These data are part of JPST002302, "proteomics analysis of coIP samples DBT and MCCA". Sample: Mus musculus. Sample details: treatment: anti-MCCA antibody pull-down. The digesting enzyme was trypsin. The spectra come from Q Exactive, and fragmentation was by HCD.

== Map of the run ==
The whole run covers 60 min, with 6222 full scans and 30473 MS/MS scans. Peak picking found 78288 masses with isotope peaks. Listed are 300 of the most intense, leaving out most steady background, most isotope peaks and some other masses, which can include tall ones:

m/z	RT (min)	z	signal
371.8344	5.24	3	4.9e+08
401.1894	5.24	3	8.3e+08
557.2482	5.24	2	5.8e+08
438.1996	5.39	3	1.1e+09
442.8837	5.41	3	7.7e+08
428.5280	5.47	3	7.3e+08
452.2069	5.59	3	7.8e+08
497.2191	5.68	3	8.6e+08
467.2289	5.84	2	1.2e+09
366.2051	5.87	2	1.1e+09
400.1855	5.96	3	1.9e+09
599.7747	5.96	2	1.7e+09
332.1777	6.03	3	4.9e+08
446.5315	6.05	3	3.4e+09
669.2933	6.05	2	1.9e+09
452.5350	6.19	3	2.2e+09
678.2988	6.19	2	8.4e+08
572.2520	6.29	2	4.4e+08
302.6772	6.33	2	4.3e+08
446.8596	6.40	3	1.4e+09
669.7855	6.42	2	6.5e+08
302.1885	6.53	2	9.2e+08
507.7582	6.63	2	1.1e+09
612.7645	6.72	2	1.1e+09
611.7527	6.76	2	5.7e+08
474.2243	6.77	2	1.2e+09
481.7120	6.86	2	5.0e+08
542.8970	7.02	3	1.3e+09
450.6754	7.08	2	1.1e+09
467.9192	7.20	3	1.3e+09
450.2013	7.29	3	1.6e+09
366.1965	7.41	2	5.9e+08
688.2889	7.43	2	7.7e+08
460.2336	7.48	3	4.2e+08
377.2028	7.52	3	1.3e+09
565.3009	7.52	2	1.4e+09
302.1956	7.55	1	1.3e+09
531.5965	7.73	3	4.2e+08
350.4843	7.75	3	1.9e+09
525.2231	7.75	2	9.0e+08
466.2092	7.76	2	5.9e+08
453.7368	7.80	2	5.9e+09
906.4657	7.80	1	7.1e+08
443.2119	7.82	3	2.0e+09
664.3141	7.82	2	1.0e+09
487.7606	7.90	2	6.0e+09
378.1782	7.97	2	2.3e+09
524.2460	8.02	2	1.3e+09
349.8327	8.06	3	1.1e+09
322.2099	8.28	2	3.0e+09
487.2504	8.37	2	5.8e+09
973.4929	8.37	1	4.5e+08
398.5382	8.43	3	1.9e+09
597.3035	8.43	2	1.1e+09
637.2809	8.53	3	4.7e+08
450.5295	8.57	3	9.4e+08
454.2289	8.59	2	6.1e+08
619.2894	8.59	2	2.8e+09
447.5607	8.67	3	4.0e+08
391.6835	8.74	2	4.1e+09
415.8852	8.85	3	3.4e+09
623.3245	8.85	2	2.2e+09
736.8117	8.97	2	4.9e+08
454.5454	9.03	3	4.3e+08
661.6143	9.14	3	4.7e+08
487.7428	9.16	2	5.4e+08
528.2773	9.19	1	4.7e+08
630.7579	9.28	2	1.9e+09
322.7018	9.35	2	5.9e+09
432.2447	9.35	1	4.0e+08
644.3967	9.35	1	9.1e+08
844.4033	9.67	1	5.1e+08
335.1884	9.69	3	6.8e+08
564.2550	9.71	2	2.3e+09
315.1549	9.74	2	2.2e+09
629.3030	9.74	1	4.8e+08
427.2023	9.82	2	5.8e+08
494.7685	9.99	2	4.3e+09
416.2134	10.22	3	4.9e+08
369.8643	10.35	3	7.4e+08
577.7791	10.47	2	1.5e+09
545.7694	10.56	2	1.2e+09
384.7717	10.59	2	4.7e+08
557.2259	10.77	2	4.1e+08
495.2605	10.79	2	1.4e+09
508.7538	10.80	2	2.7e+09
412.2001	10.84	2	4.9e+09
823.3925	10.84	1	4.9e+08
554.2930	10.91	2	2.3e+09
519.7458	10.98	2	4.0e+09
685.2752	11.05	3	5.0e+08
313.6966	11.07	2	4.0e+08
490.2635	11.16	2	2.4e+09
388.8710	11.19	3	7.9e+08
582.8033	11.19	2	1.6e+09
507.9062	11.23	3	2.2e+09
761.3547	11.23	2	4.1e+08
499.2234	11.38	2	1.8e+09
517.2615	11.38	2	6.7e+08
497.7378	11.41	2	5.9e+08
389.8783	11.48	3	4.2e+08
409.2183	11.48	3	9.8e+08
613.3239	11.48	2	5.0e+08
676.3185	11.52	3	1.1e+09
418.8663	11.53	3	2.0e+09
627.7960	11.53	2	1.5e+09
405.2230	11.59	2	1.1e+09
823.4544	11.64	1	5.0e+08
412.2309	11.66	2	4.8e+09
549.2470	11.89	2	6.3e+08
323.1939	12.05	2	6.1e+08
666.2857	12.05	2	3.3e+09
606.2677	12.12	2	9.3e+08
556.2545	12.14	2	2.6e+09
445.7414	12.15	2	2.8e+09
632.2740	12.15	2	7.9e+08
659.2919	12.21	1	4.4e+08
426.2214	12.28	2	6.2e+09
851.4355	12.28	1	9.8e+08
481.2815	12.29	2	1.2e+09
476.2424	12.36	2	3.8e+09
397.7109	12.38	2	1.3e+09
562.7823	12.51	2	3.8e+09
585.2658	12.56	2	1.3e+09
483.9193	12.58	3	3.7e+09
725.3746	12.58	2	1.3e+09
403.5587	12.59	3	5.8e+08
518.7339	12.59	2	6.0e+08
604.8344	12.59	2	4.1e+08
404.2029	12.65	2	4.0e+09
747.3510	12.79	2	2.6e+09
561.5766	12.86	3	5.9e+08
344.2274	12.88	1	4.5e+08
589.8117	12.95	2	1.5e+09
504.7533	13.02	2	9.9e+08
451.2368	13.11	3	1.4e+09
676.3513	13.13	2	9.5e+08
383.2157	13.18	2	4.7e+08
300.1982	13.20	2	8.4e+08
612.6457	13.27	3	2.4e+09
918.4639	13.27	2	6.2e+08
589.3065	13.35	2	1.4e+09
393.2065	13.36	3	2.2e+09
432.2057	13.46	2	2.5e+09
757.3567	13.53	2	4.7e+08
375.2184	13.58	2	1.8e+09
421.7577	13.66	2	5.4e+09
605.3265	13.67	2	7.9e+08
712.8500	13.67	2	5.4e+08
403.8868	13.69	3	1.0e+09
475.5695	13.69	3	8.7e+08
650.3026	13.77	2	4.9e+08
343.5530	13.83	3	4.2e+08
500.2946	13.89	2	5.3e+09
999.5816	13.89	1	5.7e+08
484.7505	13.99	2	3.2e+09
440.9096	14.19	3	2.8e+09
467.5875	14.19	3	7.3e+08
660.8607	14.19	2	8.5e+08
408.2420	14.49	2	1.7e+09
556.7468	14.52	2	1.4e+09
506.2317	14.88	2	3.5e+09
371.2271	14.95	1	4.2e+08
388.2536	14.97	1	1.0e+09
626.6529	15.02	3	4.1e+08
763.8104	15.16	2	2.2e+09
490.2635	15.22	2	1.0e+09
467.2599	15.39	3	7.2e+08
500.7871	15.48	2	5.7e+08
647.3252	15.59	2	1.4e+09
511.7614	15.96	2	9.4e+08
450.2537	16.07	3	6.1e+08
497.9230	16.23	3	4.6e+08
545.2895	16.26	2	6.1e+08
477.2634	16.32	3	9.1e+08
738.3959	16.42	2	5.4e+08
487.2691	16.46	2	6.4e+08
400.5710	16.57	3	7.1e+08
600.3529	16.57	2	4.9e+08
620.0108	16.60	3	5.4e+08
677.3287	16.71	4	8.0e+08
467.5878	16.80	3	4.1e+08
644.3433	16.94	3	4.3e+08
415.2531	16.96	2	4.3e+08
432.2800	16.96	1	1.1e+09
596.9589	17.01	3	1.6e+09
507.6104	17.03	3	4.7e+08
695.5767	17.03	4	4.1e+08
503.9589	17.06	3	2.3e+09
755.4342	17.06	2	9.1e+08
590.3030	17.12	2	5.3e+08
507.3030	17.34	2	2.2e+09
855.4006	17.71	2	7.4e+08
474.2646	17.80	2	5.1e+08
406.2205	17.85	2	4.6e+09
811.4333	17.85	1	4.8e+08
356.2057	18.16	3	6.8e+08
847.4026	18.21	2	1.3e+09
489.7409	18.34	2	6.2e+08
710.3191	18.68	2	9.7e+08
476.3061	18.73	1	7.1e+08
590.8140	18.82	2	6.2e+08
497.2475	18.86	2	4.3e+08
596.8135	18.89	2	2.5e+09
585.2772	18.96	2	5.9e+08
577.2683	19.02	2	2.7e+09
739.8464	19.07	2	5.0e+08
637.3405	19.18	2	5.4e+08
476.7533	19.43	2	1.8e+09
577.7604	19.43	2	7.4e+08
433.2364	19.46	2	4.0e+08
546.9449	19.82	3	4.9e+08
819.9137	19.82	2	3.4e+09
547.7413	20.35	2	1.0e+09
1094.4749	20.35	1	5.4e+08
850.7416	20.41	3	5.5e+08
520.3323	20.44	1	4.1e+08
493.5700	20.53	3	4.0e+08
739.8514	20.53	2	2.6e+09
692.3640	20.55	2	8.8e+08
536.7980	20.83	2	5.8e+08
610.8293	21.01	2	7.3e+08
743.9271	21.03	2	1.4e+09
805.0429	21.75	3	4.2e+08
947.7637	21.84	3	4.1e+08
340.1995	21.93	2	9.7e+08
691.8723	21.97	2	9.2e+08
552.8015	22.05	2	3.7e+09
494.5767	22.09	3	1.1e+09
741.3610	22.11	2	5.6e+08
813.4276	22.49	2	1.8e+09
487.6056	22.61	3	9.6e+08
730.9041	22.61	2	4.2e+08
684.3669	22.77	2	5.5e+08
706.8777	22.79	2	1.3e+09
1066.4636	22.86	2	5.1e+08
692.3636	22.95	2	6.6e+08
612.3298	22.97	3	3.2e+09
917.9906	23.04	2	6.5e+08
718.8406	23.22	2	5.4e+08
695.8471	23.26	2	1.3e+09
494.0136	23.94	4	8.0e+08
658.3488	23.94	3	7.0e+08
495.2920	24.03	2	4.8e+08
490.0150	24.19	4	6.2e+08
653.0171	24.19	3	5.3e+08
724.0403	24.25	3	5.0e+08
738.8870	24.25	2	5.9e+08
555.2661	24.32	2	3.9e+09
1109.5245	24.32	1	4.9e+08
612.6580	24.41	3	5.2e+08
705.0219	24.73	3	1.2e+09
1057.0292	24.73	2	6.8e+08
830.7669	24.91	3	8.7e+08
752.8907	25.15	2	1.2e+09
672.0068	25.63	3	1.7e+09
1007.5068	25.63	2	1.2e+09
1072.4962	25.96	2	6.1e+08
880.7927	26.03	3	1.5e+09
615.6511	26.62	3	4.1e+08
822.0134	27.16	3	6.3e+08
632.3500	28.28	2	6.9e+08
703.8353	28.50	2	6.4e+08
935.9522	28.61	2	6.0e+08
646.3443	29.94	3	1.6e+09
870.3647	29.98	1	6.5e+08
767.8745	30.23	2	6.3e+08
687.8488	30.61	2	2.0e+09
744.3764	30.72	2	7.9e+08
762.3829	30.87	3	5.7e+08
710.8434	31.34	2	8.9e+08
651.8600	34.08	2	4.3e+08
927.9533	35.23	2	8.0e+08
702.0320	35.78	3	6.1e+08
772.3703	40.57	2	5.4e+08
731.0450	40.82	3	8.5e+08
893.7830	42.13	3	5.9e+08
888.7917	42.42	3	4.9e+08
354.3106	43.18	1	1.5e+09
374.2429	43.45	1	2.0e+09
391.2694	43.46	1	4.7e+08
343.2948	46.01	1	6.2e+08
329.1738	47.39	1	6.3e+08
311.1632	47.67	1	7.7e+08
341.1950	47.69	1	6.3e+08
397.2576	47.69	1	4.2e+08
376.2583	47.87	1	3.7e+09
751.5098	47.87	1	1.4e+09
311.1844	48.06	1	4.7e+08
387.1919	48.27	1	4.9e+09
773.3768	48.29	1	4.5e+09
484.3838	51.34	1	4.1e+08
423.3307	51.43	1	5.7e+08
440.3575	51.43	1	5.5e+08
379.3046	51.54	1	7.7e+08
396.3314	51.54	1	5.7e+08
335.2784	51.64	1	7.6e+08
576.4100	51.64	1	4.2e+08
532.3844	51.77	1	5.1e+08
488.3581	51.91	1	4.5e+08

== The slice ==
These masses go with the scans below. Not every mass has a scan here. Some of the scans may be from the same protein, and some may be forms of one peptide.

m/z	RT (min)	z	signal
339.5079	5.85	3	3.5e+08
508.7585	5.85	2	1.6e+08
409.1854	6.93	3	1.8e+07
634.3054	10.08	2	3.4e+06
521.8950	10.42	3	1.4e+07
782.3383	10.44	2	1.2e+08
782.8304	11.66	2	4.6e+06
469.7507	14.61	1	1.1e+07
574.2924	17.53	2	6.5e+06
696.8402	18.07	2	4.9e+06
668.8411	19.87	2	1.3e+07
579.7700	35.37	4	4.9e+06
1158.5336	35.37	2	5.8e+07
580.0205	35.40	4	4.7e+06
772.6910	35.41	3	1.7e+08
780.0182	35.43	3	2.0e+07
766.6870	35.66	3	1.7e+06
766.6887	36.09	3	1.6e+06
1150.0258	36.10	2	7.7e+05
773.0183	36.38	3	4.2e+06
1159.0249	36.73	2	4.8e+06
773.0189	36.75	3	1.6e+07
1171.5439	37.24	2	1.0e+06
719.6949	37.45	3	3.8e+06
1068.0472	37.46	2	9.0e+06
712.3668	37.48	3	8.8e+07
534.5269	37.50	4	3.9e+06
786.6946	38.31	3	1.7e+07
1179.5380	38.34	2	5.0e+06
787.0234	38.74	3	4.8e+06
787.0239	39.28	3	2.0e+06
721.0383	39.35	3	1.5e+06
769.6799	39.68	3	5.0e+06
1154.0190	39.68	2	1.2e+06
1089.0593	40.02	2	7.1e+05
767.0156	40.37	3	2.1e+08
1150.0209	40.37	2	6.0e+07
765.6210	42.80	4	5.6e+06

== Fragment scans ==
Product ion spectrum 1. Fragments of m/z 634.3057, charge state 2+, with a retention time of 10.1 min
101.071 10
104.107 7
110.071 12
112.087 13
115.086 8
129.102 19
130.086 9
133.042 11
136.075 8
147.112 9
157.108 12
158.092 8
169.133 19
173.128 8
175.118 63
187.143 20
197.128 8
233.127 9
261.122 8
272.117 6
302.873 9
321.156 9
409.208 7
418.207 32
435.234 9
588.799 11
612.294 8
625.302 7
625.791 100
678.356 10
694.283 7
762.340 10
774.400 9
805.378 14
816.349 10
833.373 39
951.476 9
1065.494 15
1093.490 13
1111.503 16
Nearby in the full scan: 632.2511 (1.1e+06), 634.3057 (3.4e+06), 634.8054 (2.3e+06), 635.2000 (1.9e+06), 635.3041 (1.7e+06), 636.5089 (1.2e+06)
Sequence: RC[+57.0215]C[+57.0215]ITAAPYR
P(correct): 99%
Ion assignments:
- 175.118: y1
- 435.234: y3
- 678.356: y6
- 951.476: y8
- 1111.503: y9
- 762.340: b6
- 833.373: b7
- 1093.490: b9
- 157.108: y1-H2O
- 158.092: y1-NH3
- 321.156: y2-NH3
- 418.207: y3-NH3
- 816.349: b7-NH3
- 805.378: a7
- 1065.494: a9
- 625.302: prec-H2O++
- 625.791: prec-NH3++
- 233.127: int PY-CO
- 261.122: int PY
- 112.087: immonium R-NH3
- 133.042: immonium C(cam)
- 136.075: immonium Y

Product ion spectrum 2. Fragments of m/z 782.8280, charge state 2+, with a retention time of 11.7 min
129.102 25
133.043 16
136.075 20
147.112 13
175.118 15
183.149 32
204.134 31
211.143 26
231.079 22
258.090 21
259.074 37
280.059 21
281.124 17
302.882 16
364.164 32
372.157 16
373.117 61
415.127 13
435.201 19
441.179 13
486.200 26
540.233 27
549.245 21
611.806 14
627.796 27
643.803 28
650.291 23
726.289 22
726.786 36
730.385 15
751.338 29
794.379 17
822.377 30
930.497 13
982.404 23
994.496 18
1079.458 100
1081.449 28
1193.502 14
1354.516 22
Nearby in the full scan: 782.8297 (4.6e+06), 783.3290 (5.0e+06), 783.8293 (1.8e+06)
Sequence: LPC[+57.0215]N[+0.9840]PC[+57.0215]ATTNAC[+57.0215]GK
P(correct): 99%
Ion assignments:
- 147.112: y1
- 204.134: y2
- 364.164: y3
- 435.201: y4
- 549.245: y5
- 650.291: y6
- 751.338: y7
- 822.377: y8
- 982.404: y9
- 1079.458: y10
- 540.233: y10++
- 1354.516: y12
- 726.289: y13++
- 211.143: b2
- 486.200: b4
- 129.102: y1-H2O
- 183.149: a2
- 258.090: int PC[+57.0215]
- 373.117: int PC[+57.0215]N[+0.9840]
- 133.043: immonium C(cam)
- 726.786: y13++ isotope

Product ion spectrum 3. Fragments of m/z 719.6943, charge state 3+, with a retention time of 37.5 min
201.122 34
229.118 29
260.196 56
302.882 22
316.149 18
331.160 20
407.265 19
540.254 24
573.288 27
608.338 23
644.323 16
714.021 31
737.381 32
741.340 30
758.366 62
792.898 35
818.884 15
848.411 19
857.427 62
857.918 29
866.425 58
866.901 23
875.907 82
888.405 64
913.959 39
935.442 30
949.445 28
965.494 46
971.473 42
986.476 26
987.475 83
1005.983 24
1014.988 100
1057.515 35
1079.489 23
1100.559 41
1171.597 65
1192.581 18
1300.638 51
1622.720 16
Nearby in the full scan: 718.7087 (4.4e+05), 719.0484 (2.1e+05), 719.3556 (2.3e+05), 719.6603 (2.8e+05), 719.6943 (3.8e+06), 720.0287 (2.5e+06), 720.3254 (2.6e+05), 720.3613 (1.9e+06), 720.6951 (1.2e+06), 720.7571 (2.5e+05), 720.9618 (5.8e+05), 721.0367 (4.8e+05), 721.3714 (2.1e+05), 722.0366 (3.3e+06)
Sequence: KSDLEANVEALVEESNFLK and a sodium ion in place of a proton (+21.982 Da), position not fixed by the fragments
P(correct): 90%
Ion assignments:
- 260.196: y2
- 407.265: y3
- 608.338: y5
- 737.381: y6
- 888.405: y7
- 987.475: y8
- 1100.559: y9
- 1171.597: y10
- 1300.638: y11
- 792.898: y14++
- 913.959: y16++
- 971.473: y17++
- 1014.988: y18++
- 331.160: b3
- 573.288: b5
- 644.323: b6
- 758.366: b7
- 857.427: b8
- 986.476: b9
- 1057.515: b10
- 818.884: b15++
- 875.907: b16++
- 949.445: b17++
- 1005.983: b18++
- 848.411: y15-H2O++
- 741.340: b7-NH3
- 866.901: b16-H2O++
- 714.021: prec-NH3+++
- 201.122: int DL-CO
- 229.118: int DL
- 316.149: int SDL

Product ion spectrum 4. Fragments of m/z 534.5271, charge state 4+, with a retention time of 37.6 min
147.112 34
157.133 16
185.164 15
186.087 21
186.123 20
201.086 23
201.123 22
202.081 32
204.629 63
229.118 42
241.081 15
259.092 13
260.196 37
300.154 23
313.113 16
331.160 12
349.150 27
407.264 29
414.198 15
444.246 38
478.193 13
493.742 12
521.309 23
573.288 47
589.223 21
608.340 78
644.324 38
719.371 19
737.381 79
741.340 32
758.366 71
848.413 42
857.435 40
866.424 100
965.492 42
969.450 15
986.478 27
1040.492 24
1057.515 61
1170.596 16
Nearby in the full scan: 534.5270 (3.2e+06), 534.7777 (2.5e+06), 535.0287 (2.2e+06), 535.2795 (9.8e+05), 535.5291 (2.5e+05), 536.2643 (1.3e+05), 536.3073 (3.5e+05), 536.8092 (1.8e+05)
Compared with scan 3, this peptide measures about 21.98 Da lighter. Shared peaks include scan 3's b7, b8, b9, b10, y2, y3, y5 and y6. Moved by the same mass: scan 3's y7 to 866.424, y8 to 965.492.
Sequence: KSDLEANVEALVEESNFLK
P(correct): 99%
Ion assignments:
- 147.112: y1
- 260.196: y2
- 407.264: y3
- 521.309: y4
- 608.340: y5
- 737.381: y6
- 866.424: y7
- 965.492: y8
- 331.160: b3
- 444.246: b4
- 573.288: b5
- 644.324: b6
- 758.366: b7
- 857.435: b8
- 986.478: b9
- 493.742: b9++
- 1057.515: b10
- 1170.596: b11
- 719.371: y6-H2O
- 848.413: y7-H2O
- 741.340: b7-NH3
- 969.450: b9-NH3
- 1040.492: b10-NH3
- 186.087: int AN
- 201.086: int EA
- 201.123: int DL-CO
- 202.081: int SN
- 229.118: int DL
- 241.081: int EE-H2O
- 259.092: int EE
- 300.154: int VEA
- 349.150: int SNF
- 414.198: int EANV
- 478.193: int ESNF

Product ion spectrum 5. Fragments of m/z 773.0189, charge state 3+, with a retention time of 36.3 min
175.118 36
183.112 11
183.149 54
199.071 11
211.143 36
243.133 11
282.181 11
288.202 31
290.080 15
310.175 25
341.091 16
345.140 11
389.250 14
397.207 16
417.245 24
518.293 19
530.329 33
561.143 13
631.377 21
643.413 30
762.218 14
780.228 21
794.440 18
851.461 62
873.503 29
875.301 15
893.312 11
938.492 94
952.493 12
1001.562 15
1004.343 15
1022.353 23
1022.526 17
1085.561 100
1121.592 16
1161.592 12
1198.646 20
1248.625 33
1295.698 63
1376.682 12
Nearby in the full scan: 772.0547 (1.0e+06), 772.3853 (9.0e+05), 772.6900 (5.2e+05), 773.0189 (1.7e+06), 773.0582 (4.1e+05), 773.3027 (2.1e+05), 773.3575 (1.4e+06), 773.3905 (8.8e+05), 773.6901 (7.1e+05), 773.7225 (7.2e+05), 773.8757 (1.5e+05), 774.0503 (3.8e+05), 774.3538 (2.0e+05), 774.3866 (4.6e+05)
Sequence: Q[+0.9840]C[+57.0215]C[+57.0215]ESNLEPLFSGYIETLR
P(correct): 65%
Other contenders: QC[+57.0215]C[+57.0215]ESN[+0.9840]LEPLFSGYIETLR, probability 35%
The site of the modification is ambiguous.
Ion assignments for the leading candidate:
- 175.118: y1
- 288.202: y2
- 389.250: y3
- 518.293: y4
- 631.377: y5
- 794.440: y6
- 851.461: y7
- 938.492: y8
- 1085.561: y9
- 1198.646: y10
- 1295.698: y11
- 290.080: b2
- 780.228: b6
- 893.312: b7
- 1022.353: b8
- 561.143: b4-H2O
- 762.218: b6-H2O
- 875.301: b7-H2O
- 1004.343: b8-H2O
- 183.149: int PL-CO
- 211.143: int PL
- 243.133: int LE

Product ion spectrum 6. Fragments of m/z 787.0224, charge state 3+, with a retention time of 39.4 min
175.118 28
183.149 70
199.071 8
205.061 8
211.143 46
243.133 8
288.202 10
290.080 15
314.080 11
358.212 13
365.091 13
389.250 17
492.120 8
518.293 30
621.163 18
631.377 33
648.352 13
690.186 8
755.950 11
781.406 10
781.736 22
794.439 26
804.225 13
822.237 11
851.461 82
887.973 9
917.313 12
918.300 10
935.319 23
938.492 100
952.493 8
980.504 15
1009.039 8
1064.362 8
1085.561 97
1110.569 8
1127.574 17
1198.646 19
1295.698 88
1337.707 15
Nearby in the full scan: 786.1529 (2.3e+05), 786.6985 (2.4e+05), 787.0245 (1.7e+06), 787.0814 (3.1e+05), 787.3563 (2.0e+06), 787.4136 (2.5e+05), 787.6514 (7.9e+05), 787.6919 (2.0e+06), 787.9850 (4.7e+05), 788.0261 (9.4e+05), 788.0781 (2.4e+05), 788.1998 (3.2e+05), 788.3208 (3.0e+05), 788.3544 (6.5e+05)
Sequence: [+43.0058]-QC[+57.0215]C[+57.0215]ESNLEPLFSGYIETLR
P(correct): 80%
Other contenders: something else, probability 20%
Ion assignments:
- 175.118: y1
- 288.202: y2
- 389.250: y3
- 518.293: y4
- 631.377: y5
- 794.439: y6
- 851.461: y7
- 938.492: y8
- 1085.561: y9
- 1198.646: y10
- 1295.698: y11
- 648.352: y11++
- 918.300: b7-NH3
- 183.149: int PL-CO
- 211.143: int PL
- 243.133: int LE
- 290.080: int C[+57.0215]E
- 358.212: int PLF

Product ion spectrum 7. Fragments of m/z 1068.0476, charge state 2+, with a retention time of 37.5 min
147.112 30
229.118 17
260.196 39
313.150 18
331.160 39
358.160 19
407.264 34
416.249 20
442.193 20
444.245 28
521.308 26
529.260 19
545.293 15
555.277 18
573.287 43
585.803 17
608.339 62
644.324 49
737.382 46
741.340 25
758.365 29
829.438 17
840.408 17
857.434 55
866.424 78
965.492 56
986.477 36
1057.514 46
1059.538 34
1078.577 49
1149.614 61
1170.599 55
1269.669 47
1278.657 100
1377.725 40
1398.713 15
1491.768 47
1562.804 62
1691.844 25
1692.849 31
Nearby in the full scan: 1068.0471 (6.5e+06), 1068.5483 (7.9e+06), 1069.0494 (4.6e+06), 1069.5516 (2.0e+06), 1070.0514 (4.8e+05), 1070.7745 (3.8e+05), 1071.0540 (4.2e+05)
The same neutral mass as scan 4, at another charge and at about the same time. Recurring here: scan 4's y1, y2, y3, y4, y5, y6, y7 and y8.
Sequence: KSDLEANVEALVEESNFLK
P(correct): 99%
Ion assignments:
- 147.112: y1
- 260.196: y2
- 407.264: y3
- 521.308: y4
- 608.339: y5
- 737.382: y6
- 866.424: y7
- 965.492: y8
- 1078.577: y9
- 1149.614: y10
- 1278.657: y11
- 1377.725: y12
- 1491.768: y13
- 1562.804: y14
- 1691.844: y15
- 331.160: b3
- 444.245: b4
- 573.287: b5
- 644.324: b6
- 758.365: b7
- 857.434: b8
- 986.477: b9
- 1057.514: b10
- 529.260: b10++
- 1170.599: b11
- 585.803: b11++
- 1269.669: b12
- 1398.713: b13
- 313.150: b3-H2O
- 555.277: b5-H2O
- 741.340: b7-NH3
- 840.408: b8-NH3
- 416.249: a4
- 545.293: a5
- 829.438: a8
- 1059.538: prec-NH3++
- 229.118: int DL
- 358.160: int DLE
- 1692.849: y15 isotope

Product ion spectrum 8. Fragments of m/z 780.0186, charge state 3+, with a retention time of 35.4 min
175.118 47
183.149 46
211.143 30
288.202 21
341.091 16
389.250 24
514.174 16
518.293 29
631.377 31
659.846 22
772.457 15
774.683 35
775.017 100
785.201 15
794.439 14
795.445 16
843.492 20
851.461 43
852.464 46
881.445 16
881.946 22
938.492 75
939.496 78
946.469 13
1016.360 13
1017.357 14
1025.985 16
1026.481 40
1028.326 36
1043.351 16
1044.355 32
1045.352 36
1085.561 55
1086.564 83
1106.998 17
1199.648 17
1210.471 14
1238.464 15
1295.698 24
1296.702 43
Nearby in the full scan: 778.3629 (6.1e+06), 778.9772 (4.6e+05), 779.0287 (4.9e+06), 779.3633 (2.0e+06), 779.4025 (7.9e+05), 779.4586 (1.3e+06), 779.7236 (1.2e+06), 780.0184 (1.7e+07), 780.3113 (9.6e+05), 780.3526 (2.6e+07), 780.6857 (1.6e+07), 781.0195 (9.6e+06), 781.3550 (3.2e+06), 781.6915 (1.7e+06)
Sequence: QC[+57.0215]C[+57.0215]ESNLEPLFSGYIETLR and a sodium ion in place of a proton (+21.982 Da), position not fixed by the fragments
P(correct): 90%
Ion assignments:
- 175.118: y1
- 288.202: y2
- 389.250: y3
- 518.293: y4
- 631.377: y5
- 794.439: y6
- 851.461: y7
- 938.492: y8
- 1085.561: y9
- 1295.698: y11
- 1043.351: b8
- 852.464: y7 isotope
- 939.496: y8 isotope

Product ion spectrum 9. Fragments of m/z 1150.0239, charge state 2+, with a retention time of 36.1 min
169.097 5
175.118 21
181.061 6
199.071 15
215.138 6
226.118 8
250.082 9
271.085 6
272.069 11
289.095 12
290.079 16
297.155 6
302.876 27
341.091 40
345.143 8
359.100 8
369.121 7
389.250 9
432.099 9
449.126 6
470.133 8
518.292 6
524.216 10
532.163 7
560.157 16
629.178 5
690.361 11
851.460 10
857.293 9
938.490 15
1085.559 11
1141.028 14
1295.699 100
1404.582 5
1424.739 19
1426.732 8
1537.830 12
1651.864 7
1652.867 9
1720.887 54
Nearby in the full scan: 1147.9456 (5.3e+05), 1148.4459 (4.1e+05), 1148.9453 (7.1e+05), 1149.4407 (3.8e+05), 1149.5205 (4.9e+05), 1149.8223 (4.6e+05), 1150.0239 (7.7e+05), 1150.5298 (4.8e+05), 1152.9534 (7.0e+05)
Relative to scan 8, the neutral mass is about 39.00 Da lighter. Shared peaks include scan 8's y1, y3, y4, y7, y8, y9 and y11.
Sequence: [-17.0265]-QC[+57.0215]C[+57.0215]ESNLEPLFSGYIETLR
P(correct): 99%
Ion assignments:
- 175.118: y1
- 389.250: y3
- 518.292: y4
- 851.460: y7
- 938.490: y8
- 1085.559: y9
- 1295.699: y11
- 1424.739: y12
- 1537.830: y13
- 1651.864: y14
- 272.069: b2
- 432.099: b3
- 1720.887: y15-H2O
- 857.293: b7-H2O
- 215.138: int TL
- 290.079: int C[+57.0215]E
- 1652.867: y14 isotope

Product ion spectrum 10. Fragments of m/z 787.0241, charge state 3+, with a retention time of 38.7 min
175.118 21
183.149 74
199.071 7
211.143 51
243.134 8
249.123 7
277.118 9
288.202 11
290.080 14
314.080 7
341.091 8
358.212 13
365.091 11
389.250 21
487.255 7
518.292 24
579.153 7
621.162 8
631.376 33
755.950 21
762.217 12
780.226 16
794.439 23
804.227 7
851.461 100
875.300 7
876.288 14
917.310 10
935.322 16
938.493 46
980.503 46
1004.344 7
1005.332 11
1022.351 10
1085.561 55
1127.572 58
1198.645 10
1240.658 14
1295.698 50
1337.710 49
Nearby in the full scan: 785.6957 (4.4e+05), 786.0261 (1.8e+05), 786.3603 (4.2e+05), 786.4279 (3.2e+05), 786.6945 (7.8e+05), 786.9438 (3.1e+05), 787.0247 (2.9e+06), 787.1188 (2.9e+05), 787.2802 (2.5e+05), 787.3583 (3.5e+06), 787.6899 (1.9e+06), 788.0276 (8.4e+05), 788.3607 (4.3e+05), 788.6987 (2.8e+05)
Sequence: EC[+57.0215]C[+57.0215]QSNLEPLFEGYIETLR picked at isotope +1
P(correct): 40%
Other contenders: something else, probability 60%
Ion assignments:
- 175.118: y1
- 288.202: y2
- 389.250: y3
- 518.292: y4
- 631.376: y5
- 794.439: y6
- 851.461: y7
- 980.503: y8
- 1127.572: y9
- 1240.658: y10
- 1337.710: y11
- 290.080: b2
- 762.217: b6-NH3
- 875.300: b7-NH3
- 1004.344: b8-NH3
- 183.149: int PL-CO
- 211.143: int PL
- 243.134: int LE
- 249.123: int FE-CO
- 277.118: int FE
- 358.212: int PLF
- 487.255: int EPLF

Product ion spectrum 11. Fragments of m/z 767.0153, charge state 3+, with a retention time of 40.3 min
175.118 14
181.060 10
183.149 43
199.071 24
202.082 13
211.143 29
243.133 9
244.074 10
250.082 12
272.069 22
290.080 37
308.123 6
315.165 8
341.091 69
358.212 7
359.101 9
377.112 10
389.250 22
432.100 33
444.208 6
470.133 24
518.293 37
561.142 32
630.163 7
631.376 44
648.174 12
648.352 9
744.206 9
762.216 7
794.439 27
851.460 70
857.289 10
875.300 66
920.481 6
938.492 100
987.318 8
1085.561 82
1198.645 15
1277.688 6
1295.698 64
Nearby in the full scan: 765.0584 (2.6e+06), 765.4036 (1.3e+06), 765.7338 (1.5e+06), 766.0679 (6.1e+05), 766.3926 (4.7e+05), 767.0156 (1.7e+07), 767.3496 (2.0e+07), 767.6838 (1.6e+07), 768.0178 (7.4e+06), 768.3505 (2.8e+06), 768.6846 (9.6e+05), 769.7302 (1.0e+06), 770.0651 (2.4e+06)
The same neutral mass as scan 9, in a different charge state, but 4 min later. Shared peaks include scan 9's b3, y1, y3, y4, y7, y8, y9 and y11.
Sequence: [-17.0265]-QC[+57.0215]C[+57.0215]ESNLEPLFSGYIETLR
P(correct): 99%
Ion assignments:
- 175.118: y1
- 389.250: y3
- 518.293: y4
- 631.376: y5
- 794.439: y6
- 851.460: y7
- 938.492: y8
- 1085.561: y9
- 1198.645: y10
- 1295.698: y11
- 648.352: y11++
- 272.069: b2
- 432.100: b3
- 561.142: b4
- 648.174: b5
- 762.216: b6
- 875.300: b7
- 920.481: y8-H2O
- 1277.688: y11-H2O
- 630.163: b5-H2O
- 744.206: b6-H2O
- 857.289: b7-H2O
- 987.318: b8-NH3
- 244.074: a2
- 183.149: int PL-CO
- 202.082: int SN
- 211.143: int PL
- 243.133: int LE
- 290.080: int C[+57.0215]E
- 308.123: int SGY
- 315.165: int SNL
- 358.212: int PLF
- 359.101: int C[+57.0215]ES-H2O
- 377.112: int C[+57.0215]ES
- 444.208: int ESNL

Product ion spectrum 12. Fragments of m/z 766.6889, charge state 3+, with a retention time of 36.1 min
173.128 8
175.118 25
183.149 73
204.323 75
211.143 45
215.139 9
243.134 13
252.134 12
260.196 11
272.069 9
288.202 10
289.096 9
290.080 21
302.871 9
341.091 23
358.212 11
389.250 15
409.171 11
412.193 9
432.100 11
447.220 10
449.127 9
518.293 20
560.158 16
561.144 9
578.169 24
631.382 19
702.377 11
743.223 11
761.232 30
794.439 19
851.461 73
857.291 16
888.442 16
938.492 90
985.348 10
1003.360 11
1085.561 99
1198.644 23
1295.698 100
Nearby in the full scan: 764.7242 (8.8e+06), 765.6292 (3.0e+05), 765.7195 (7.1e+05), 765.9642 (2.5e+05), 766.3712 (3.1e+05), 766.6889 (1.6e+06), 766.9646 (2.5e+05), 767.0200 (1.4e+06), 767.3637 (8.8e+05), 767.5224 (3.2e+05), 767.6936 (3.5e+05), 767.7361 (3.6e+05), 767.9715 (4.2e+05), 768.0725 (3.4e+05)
Compared with scan 11, the neutral mass is about 0.98 Da lighter. Shared peaks include that scan's y4, y5, y6, y7, y8, y9, y10 and y11. Shifted by that mass: that scan's b6 to 761.232.
Sequence: QC[+57.0215]C[+57.0215]ES[-18.0106]NLEPLFSGYIETLR
P(correct): 85%
Other contenders: something else, probability 15%
Ion assignments:
- 175.118: y1
- 288.202: y2
- 389.250: y3
- 518.293: y4
- 631.382: y5
- 794.439: y6
- 851.461: y7
- 938.492: y8
- 1085.561: y9
- 1198.644: y10
- 1295.698: y11
- 289.096: b2
- 449.127: b3
- 578.169: b4
- 761.232: b6
- 1003.360: b8
- 272.069: b2-NH3
- 432.100: b3-NH3
- 560.158: b4-H2O
- 561.144: b4-NH3
- 743.223: b6-H2O
- 857.291: b7-NH3
- 985.348: b8-H2O
- 183.149: int PL-CO
- 211.143: int PL
- 215.139: int TL
- 243.134: int LE
- 290.080: int C[+57.0215]E
- 358.212: int PLF

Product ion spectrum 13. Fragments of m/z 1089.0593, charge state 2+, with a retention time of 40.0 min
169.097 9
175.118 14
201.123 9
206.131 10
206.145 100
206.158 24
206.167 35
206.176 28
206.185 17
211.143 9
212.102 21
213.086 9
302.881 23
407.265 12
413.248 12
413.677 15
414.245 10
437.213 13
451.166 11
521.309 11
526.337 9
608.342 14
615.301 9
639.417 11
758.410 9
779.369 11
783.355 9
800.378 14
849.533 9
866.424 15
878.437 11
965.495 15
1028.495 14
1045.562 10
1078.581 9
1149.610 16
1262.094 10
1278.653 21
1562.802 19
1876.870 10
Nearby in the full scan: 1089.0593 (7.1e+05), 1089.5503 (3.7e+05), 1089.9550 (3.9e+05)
Compared with scan 7, the neutral mass is about 42.02 Da heavier. The peaks in common include scan 7's y4, y5, y7, y8, y9, y10, y11 and y14. Shifted by that mass: that scan's b5 to 615.301, b7 to 800.378, b9 to 1028.495.
Sequence: [+42.0106]-KSDLEANVEALVEESNFLK
P(correct): 80%
Other contenders: K[+42.0106]SDLEANVEALVEESNFLK, probability 5%; something else, probability 15%
The site of the modification is ambiguous.
Ion assignments for the leading candidate:
- 407.265: y3
- 521.309: y4
- 608.342: y5
- 866.424: y7
- 965.495: y8
- 1078.581: y9
- 1149.610: y10
- 1278.653: y11
- 1562.802: y14
- 615.301: b5
- 800.378: b7
- 1028.495: b9
- 783.355: b7-NH3

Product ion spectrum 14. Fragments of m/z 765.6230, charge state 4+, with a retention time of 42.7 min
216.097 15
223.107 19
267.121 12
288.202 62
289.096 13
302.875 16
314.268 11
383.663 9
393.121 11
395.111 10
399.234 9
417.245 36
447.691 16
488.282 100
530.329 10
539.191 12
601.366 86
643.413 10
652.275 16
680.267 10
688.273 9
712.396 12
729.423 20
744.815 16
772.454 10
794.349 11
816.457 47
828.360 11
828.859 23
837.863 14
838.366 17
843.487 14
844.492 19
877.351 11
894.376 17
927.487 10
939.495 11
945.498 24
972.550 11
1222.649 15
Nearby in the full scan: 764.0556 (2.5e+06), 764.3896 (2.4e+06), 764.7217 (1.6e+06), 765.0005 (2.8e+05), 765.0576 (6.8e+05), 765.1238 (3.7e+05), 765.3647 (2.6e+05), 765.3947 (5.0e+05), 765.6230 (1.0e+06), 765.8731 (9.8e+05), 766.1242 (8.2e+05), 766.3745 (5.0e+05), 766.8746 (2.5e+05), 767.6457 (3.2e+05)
Sequence: unidentified

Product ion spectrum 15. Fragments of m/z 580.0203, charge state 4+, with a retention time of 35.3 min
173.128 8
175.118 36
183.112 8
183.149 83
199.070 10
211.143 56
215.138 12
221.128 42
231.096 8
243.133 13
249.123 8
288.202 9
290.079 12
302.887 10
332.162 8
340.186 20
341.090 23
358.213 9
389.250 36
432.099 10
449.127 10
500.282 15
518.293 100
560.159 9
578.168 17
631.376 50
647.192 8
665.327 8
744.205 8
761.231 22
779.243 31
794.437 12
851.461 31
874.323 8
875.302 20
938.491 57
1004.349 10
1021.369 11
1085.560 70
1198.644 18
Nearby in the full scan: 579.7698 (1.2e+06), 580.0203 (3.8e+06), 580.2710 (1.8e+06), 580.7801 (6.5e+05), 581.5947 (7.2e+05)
Sequence: QC[+57.0215]C[+57.0215]ESNLEPLFSGYIETLR picked at isotope +1
P(correct): 99%
Ion assignments:
- 175.118: y1
- 288.202: y2
- 389.250: y3
- 518.293: y4
- 631.376: y5
- 794.437: y6
- 851.461: y7
- 938.491: y8
- 1085.560: y9
- 1198.644: y10
- 449.127: b3
- 578.168: b4
- 779.243: b6
- 1021.369: b8
- 500.282: y4-H2O
- 432.099: b3-NH3
- 560.159: b4-H2O
- 647.192: b5-H2O
- 761.231: b6-H2O
- 874.323: b7-H2O
- 875.302: b7-NH3
- 1004.349: b8-NH3
- 183.149: int PL-CO
- 211.143: int PL
- 215.138: int TL
- 231.096: int ET
- 243.133: int LE
- 290.079: int C[+57.0215]E
- 340.186: int LEP
- 358.213: int PLF
- 665.327: int PLFSGY

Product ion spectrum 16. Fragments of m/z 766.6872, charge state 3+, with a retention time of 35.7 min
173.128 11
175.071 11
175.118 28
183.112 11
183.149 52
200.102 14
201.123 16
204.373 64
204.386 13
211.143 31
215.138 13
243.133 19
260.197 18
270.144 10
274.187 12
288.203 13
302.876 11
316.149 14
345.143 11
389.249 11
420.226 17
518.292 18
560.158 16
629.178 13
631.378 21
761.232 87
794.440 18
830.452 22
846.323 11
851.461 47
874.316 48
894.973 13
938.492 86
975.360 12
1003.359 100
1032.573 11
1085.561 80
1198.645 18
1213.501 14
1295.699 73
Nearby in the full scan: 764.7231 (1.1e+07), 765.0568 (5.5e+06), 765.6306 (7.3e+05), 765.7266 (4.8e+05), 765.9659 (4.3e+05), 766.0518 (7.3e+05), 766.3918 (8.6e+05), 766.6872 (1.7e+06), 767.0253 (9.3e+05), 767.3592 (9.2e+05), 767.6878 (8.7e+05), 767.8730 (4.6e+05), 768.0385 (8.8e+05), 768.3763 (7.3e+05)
Sequence: QC[+57.0215]C[+57.0215]ES[-18.0106]NLEPLFSGYIETLR
P(correct): 40%
Other contenders: QC[+57.0215]C[+57.0215]E[-18.0106]SNLEPLFSGYIETLR, probability 35%; QC[+57.0215]C[+57.0215]ESNLE[-18.0106]PLFSGYIETLR, probability 10%
The site of the modification is ambiguous.
Ion assignments for the leading candidate:
- 175.118: y1
- 288.203: y2
- 389.249: y3
- 518.292: y4
- 631.378: y5
- 794.440: y6
- 851.461: y7
- 938.492: y8
- 1085.561: y9
- 1198.645: y10
- 1295.699: y11
- 761.232: b6
- 874.316: b7
- 1003.359: b8
- 1213.501: b10
- 560.158: b4-H2O
- 629.178: b5-H2O
- 846.323: a7
- 975.360: a8
- 183.149: int PL-CO
- 211.143: int PL
- 215.138: int TL
- 243.133: int LE

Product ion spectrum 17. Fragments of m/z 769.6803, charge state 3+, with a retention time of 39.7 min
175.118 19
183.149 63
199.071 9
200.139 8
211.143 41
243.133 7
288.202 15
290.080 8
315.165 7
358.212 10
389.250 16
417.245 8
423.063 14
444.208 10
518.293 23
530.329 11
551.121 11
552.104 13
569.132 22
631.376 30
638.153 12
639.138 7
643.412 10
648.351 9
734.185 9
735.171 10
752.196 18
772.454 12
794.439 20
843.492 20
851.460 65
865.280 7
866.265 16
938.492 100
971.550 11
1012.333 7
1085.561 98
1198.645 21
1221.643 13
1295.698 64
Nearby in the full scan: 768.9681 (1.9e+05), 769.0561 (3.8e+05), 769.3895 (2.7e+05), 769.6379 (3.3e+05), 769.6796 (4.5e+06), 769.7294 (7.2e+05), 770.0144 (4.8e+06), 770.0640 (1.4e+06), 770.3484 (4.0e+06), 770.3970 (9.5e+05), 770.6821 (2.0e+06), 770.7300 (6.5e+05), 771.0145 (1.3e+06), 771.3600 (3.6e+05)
Relative to scan 9, the neutral mass is about 7.99 Da heavier. The peaks in common include scan 9's y1, y3, y4, y7, y8, y9 and y11.
Sequence: QC[+47.9847]C[+57.0215]ESNLEPLFSGYIETLR
P(correct): 90%
Ion assignments:
- 175.118: y1
- 288.202: y2
- 389.250: y3
- 518.293: y4
- 631.376: y5
- 794.439: y6
- 851.460: y7
- 938.492: y8
- 1085.561: y9
- 1198.645: y10
- 1295.698: y11
- 648.351: y11++
- 569.132: b4
- 1012.333: b8
- 423.063: b3-NH3
- 551.121: b4-H2O
- 552.104: b4-NH3
- 638.153: b5-H2O
- 639.138: b5-NH3
- 752.196: b6-H2O
- 865.280: b7-H2O
- 866.265: b7-NH3
- 183.149: int PL-CO
- 211.143: int PL
- 243.133: int LE
- 290.080: int C[+57.0215]E
- 315.165: int SNL
- 358.212: int PLF
- 444.208: int ESNL

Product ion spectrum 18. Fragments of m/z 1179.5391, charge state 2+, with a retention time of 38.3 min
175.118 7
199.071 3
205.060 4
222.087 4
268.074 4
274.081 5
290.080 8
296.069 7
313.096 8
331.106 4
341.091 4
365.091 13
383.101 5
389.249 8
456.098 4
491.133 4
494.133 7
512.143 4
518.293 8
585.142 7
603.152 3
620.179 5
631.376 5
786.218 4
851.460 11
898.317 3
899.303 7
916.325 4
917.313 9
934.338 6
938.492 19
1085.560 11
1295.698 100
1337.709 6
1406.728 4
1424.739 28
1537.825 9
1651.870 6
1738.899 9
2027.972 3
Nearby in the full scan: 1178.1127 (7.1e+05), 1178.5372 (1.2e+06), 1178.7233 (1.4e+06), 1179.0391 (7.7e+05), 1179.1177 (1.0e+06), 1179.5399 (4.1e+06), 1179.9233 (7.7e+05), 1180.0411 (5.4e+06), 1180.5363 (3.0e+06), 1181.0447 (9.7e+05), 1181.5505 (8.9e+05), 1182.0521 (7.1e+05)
Relative to scan 8, the neutral mass is about 20.03 Da heavier. Shared peaks include that scan's y1, y3, y4, y5, y7, y8, y9 and y11.
Sequence: [+42.0106]-QC[+57.0215]C[+57.0215]ESNLEPLFSGYIETLR
P(correct): 85%
Other contenders: something else, probability 15%
Ion assignments:
- 175.118: y1
- 389.249: y3
- 518.293: y4
- 631.376: y5
- 851.460: y7
- 938.492: y8
- 1085.560: y9
- 1295.698: y11
- 1424.739: y12
- 1537.825: y13
- 1651.870: y14
- 1738.899: y15
- 2027.972: y17
- 331.106: b2
- 491.133: b3
- 620.179: b4
- 934.338: b7
- 1406.728: y12-H2O
- 313.096: b2-H2O
- 603.152: b4-NH3
- 916.325: b7-H2O
- 917.313: b7-NH3
- 290.080: int C[+57.0215]E

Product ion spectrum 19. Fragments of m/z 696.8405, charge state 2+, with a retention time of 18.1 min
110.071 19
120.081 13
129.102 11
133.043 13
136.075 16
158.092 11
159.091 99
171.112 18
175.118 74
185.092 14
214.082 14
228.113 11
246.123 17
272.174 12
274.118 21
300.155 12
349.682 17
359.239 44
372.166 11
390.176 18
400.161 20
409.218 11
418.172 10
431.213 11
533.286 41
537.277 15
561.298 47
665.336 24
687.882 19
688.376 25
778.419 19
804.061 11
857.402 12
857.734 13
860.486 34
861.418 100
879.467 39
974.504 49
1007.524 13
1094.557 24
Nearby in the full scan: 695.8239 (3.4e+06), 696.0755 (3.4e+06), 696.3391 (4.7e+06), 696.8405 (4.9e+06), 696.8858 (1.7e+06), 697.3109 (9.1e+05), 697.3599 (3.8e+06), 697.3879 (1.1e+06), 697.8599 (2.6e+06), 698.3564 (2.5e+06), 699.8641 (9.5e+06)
Sequence: GSSWLYHSDAIR picked at isotope +1
P(correct): 99%
Ion assignments:
- 175.118: y1
- 359.239: y3
- 561.298: y5
- 349.682: y6++
- 861.418: y7
- 431.213: y7++
- 974.504: y8
- 418.172: b4
- 158.092: y1-NH3
- 214.082: b3-H2O
- 400.161: b4-H2O
- 390.176: a4
- 246.123: int SW-CO
- 274.118: int SW
- 300.155: int DAI
- 110.071: immonium H
- 136.075: immonium Y
- 159.091: immonium W

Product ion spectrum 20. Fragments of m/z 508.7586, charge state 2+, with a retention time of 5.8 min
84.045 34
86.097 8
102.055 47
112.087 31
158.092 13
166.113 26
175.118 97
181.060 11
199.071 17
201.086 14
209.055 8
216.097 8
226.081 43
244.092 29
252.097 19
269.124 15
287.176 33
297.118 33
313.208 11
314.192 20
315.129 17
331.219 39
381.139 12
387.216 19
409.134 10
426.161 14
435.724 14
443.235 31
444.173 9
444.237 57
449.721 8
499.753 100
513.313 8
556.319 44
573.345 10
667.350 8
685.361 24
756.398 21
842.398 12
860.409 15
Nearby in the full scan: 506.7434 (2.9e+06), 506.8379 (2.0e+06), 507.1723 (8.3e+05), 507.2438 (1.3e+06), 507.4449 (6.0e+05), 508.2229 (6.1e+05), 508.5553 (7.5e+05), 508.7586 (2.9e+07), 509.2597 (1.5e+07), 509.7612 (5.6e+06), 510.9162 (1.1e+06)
Sequence: ENAELERR
P(correct): 99%
Ion assignments:
- 175.118: y1
- 331.219: y2
- 573.345: y4
- 287.176: y4++
- 387.216: y6++
- 444.237: y7++
- 244.092: b2
- 315.129: b3
- 444.173: b4
- 842.398: b7
- 158.092: y1-NH3
- 313.208: y2-H2O
- 314.192: y2-NH3
- 443.235: y3-NH3
- 556.319: y4-NH3
- 685.361: y5-NH3
- 756.398: y6-NH3
- 435.724: y7-NH3++
- 226.081: b2-H2O
- 297.118: b3-H2O
- 426.161: b4-H2O
- 102.055: a1
- 216.097: a2
- 499.753: prec-H2O++
- 201.086: int AE
- 84.045: immonium E-H2O
- 86.097: immonium L/I
- 112.087: immonium R-NH3

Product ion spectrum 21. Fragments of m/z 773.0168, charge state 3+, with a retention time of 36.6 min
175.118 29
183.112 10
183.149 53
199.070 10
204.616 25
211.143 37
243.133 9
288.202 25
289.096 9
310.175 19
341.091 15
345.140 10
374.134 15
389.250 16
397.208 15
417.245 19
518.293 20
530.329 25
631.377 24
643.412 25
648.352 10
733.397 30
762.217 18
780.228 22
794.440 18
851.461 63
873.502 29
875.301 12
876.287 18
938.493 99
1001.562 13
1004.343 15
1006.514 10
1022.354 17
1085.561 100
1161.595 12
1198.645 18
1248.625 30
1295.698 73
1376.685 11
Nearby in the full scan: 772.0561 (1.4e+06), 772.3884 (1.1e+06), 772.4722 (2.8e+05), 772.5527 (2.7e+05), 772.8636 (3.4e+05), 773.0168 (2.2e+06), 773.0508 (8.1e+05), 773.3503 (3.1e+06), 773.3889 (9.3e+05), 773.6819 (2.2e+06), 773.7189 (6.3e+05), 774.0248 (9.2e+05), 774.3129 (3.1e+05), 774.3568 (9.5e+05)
Relative to scan 17, this peptide measures about 10.01 Da heavier. Recurring here: scan 17's y5, y6, y7, y8, y9, y10, y11 and y11++. Moved by the same mass: scan 17's b8 to 1022.354.
Sequence: QC[+57.0215]C[+57.0215]ESN[+0.9840]LEPLFSGYIETLR
P(correct): 95%
Ion assignments:
- 175.118: y1
- 288.202: y2
- 389.250: y3
- 518.293: y4
- 631.377: y5
- 794.440: y6
- 851.461: y7
- 938.493: y8
- 1085.561: y9
- 1198.645: y10
- 1295.698: y11
- 648.352: y11++
- 289.096: b2
- 780.228: b6
- 1022.354: b8
- 762.217: b6-H2O
- 875.301: b7-H2O
- 876.287: b7-NH3
- 1004.343: b8-H2O
- 183.149: int PL-CO
- 211.143: int PL
- 243.133: int LE

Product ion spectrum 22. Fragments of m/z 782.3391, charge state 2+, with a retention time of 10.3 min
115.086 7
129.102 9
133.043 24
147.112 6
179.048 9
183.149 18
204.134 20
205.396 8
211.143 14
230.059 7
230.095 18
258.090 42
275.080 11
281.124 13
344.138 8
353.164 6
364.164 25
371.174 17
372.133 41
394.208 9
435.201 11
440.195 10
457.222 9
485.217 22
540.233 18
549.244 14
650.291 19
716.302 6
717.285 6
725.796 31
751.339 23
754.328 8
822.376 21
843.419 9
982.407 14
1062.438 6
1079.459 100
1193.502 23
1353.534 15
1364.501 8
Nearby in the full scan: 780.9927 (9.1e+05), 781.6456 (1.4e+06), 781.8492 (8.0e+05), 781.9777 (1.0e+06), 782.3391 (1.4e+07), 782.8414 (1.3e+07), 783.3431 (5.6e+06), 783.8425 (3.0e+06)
Against scan 2, the neutral mass is about 0.98 Da lighter. The peaks in common include scan 2's y4, y5, y6, y7, y8, y9, y10 and y10++. Shifted by that mass, divided by the ion's charge: scan 2's b4 to 485.217, y12 to 1353.534, y13++ to 725.796.
Sequence: LPC[+57.0215]NPC[+57.0215]ATTNAC[+57.0215]GK
P(correct): 99%
Ion assignments:
- 147.112: y1
- 204.134: y2
- 364.164: y3
- 435.201: y4
- 549.244: y5
- 650.291: y6
- 751.339: y7
- 822.376: y8
- 982.407: y9
- 1079.459: y10
- 540.233: y10++
- 1193.502: y11
- 1353.534: y12
- 725.796: y13++
- 211.143: b2
- 371.174: b3
- 485.217: b4
- 129.102: y1-H2O
- 1062.438: y10-NH3
- 717.285: y13-NH3++
- 353.164: b3-H2O
- 183.149: a2
- 457.222: a4
- 230.095: int PC[+57.0215]-CO
- 258.090: int PC[+57.0215]
- 275.080: int C[+57.0215]N
- 372.133: int PC[+57.0215]N
- 133.043: immonium C(cam)

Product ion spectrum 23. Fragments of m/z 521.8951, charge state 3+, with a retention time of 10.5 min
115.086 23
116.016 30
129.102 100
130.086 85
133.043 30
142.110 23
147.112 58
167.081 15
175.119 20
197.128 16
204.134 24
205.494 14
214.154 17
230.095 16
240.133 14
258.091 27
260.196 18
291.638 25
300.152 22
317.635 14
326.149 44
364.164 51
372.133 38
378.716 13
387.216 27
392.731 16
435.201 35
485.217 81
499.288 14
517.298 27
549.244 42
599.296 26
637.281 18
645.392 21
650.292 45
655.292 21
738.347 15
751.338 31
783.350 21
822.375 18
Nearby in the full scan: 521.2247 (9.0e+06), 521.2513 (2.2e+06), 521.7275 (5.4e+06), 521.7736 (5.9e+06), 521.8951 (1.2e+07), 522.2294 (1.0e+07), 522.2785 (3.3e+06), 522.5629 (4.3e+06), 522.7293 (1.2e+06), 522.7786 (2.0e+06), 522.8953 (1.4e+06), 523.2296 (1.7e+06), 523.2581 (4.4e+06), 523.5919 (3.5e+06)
Same neutral mass as scan 22, at another charge and at about the same time. Shared peaks include that scan's y1, y2, y3, y4, y5, y6, y7 and y8.
Sequence: LPC[+57.0215]NPC[+57.0215]ATTNAC[+57.0215]GK
P(correct): 99%
Ion assignments:
- 147.112: y1
- 204.134: y2
- 364.164: y3
- 435.201: y4
- 549.244: y5
- 650.292: y6
- 751.338: y7
- 822.375: y8
- 485.217: b4
- 129.102: y1-H2O
- 130.086: y1-NH3
- 372.133: int PC[+57.0215]N
- 133.043: immonium C(cam)

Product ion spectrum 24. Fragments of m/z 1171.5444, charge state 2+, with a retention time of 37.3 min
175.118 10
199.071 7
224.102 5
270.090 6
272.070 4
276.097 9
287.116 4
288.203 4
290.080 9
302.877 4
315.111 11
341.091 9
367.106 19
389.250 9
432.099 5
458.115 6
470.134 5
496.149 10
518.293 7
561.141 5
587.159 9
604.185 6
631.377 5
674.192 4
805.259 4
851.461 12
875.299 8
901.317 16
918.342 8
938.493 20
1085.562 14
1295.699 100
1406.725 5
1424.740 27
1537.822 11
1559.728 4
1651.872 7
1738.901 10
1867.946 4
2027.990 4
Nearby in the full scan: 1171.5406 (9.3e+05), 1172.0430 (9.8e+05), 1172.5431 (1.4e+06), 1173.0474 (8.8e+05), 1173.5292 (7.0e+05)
Against scan 8, this peptide measures about 4.04 Da heavier. Recurring here: that scan's y2, y3, y4, y5, y7, y8, y9 and y11.
Sequence: [+26.0157]-QC[+57.0215]C[+57.0215]ESNLEPLFSGYIETLR
P(correct): 75%
Other contenders: something else, probability 25%
Ion assignments:
- 175.118: y1
- 288.203: y2
- 389.250: y3
- 518.293: y4
- 631.377: y5
- 851.461: y7
- 938.493: y8
- 1085.562: y9
- 1295.699: y11
- 1424.740: y12
- 1537.822: y13
- 1651.872: y14
- 1738.901: y15
- 1867.946: y16
- 2027.990: y17
- 315.111: b2
- 604.185: b4
- 805.259: b6
- 918.342: b7
- 1406.725: y12-H2O
- 458.115: b3-NH3
- 587.159: b4-NH3
- 674.192: b5-NH3
- 901.317: b7-NH3
- 287.116: a2
- 272.070: int C[+57.0215]E-H2O
- 290.080: int C[+57.0215]E

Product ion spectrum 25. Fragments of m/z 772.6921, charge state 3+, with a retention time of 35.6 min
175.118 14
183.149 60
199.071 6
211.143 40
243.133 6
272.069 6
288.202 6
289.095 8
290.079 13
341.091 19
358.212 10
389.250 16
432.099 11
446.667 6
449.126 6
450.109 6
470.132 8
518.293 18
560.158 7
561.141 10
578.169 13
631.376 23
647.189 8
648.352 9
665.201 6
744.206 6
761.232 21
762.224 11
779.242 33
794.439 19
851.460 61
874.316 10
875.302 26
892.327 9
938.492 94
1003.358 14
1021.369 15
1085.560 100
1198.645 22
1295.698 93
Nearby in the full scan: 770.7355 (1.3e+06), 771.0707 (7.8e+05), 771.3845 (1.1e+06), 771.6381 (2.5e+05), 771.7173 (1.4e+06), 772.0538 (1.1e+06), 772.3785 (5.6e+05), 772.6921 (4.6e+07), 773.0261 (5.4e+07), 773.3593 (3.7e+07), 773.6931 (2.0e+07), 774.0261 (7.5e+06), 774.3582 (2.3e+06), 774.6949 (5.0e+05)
Relative to scan 21, the neutral mass is about 0.97 Da lighter. Recurring here: scan 21's y5, y6, y7, y8, y9, y10, y11 and y11++. Moved by the same mass: that scan's b6 to 779.242, b8 to 1021.369.
Sequence: QC[+57.0215]C[+57.0215]ESNLEPLFSGYIETLR
P(correct): 99%
Ion assignments:
- 175.118: y1
- 288.202: y2
- 389.250: y3
- 518.293: y4
- 631.376: y5
- 794.439: y6
- 851.460: y7
- 938.492: y8
- 1085.560: y9
- 1198.645: y10
- 1295.698: y11
- 648.352: y11++
- 289.095: b2
- 449.126: b3
- 578.169: b4
- 665.201: b5
- 779.242: b6
- 892.327: b7
- 1021.369: b8
- 272.069: b2-NH3
- 432.099: b3-NH3
- 560.158: b4-H2O
- 561.141: b4-NH3
- 647.189: b5-H2O
- 761.232: b6-H2O
- 874.316: b7-H2O
- 875.302: b7-NH3
- 1003.358: b8-H2O
- 183.149: int PL-CO
- 211.143: int PL
- 243.133: int LE
- 290.079: int C[+57.0215]E
- 358.212: int PLF
- 450.109: int C[+57.0215]C[+57.0215]E

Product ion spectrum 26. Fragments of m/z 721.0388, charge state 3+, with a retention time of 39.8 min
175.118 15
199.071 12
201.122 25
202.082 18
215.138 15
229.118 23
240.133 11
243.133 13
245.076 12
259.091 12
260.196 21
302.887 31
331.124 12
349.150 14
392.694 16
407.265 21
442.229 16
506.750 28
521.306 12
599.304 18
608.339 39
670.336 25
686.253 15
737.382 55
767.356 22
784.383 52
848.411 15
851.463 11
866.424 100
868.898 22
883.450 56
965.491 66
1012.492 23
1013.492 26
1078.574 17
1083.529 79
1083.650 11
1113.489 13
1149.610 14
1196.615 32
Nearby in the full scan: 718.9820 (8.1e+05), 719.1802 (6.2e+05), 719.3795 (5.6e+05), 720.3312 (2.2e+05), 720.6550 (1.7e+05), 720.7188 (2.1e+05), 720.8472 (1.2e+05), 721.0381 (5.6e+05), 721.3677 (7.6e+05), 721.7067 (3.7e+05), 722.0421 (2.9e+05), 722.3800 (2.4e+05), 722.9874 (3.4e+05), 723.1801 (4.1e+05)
Relative to scan 7, the neutral mass is about 26.01 Da heavier. Recurring here: scan 7's y3, y4, y5, y6, y7, y8, y9 and y10. Moved by the same mass: scan 7's b5 to 599.304, b6 to 670.336, b7 to 784.383, b8 to 883.450, b9 to 1012.492.
Sequence: [+26.0157]-KSDLEANVEALVEESNFLK
P(correct): 85%
Other contenders: something else, probability 15%
Ion assignments:
- 260.196: y2
- 407.265: y3
- 521.306: y4
- 608.339: y5
- 737.382: y6
- 866.424: y7
- 965.491: y8
- 1078.574: y9
- 1149.610: y10
- 599.304: b5
- 670.336: b6
- 784.383: b7
- 392.694: b7++
- 883.450: b8
- 442.229: b8++
- 1012.492: b9
- 506.750: b9++
- 1083.529: b10
- 1196.615: b11
- 848.411: y7-H2O
- 767.356: b7-NH3
- 201.122: int DL-CO
- 202.082: int SN
- 215.138: int LE-CO
- 229.118: int DL
- 243.133: int LE
- 259.091: int EE
- 331.124: int ESN
- 349.150: int SNF
- 1013.492: b9 isotope

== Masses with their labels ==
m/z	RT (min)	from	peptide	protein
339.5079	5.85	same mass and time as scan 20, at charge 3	ENAELERR	-
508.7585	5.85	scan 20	ENAELERR	-
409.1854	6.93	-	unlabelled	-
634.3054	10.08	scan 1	RC[+57.0215]C[+57.0215]ITAAPYR	-
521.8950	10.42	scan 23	LPC[+57.0215]NPC[+57.0215]ATTNAC[+57.0215]GK	-
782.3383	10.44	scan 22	LPC[+57.0215]NPC[+57.0215]ATTNAC[+57.0215]GK	-
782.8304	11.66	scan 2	LPC[+57.0215]N[+0.9840]PC[+57.0215]ATTNAC[+57.0215]GK	-
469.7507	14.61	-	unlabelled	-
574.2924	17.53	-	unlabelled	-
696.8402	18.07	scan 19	GSSWLYHSDAIR picked at isotope +1	Pkp1
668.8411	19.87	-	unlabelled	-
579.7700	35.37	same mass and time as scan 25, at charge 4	QC[+57.0215]C[+57.0215]ESNLEPLFSGYIETLR	-
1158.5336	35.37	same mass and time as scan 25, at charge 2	QC[+57.0215]C[+57.0215]ESNLEPLFSGYIETLR	-
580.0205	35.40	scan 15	QC[+57.0215]C[+57.0215]ESNLEPLFSGYIETLR picked at isotope +1	-
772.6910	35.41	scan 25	QC[+57.0215]C[+57.0215]ESNLEPLFSGYIETLR	-
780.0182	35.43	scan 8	QC[+57.0215]C[+57.0215]ESNLEPLFSGYIETLR and a sodium ion in place of a proton (+21.982 Da), position not fixed by the fragments	-
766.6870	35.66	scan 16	QC[+57.0215]C[+57.0215]ES[-18.0106]NLEPLFSGYIETLR (site uncertain)	-
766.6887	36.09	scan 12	QC[+57.0215]C[+57.0215]ES[-18.0106]NLEPLFSGYIETLR	-
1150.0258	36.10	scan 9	[-17.0265]-QC[+57.0215]C[+57.0215]ESNLEPLFSGYIETLR	-
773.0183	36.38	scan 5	Q[+0.9840]C[+57.0215]C[+57.0215]ESNLEPLFSGYIETLR (site uncertain)	-
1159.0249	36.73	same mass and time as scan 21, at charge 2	QC[+57.0215]C[+57.0215]ESN[+0.9840]LEPLFSGYIETLR	-
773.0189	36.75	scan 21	QC[+57.0215]C[+57.0215]ESN[+0.9840]LEPLFSGYIETLR	-
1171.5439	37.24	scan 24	[+26.0157]-QC[+57.0215]C[+57.0215]ESNLEPLFSGYIETLR (uncertain)	-
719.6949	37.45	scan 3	KSDLEANVEALVEESNFLK plus a sodium ion in place of a proton (+21.982 Da), site not determined	-
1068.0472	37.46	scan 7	KSDLEANVEALVEESNFLK	-
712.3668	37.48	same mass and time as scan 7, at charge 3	KSDLEANVEALVEESNFLK	-
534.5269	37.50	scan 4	KSDLEANVEALVEESNFLK	-
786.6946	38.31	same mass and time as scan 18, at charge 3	[+42.0106]-QC[+57.0215]C[+57.0215]ESNLEPLFSGYIETLR	-
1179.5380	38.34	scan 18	[+42.0106]-QC[+57.0215]C[+57.0215]ESNLEPLFSGYIETLR	-
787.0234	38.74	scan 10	EC[+57.0215]C[+57.0215]QSNLEPLFEGYIETLR picked at isotope +1 (only a guess)	-
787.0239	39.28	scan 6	[+43.0058]-QC[+57.0215]C[+57.0215]ESNLEPLFSGYIETLR (uncertain)	-
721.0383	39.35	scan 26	[+26.0157]-KSDLEANVEALVEESNFLK	-
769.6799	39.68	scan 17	QC[+47.9847]C[+57.0215]ESNLEPLFSGYIETLR	-
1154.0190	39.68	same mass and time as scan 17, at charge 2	QC[+47.9847]C[+57.0215]ESNLEPLFSGYIETLR	-
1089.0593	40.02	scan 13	[+42.0106]-KSDLEANVEALVEESNFLK (site uncertain)	-
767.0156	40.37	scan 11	[-17.0265]-QC[+57.0215]C[+57.0215]ESNLEPLFSGYIETLR	-
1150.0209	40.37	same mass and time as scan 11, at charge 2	[-17.0265]-QC[+57.0215]C[+57.0215]ESNLEPLFSGYIETLR	-
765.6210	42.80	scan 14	unlabelled	-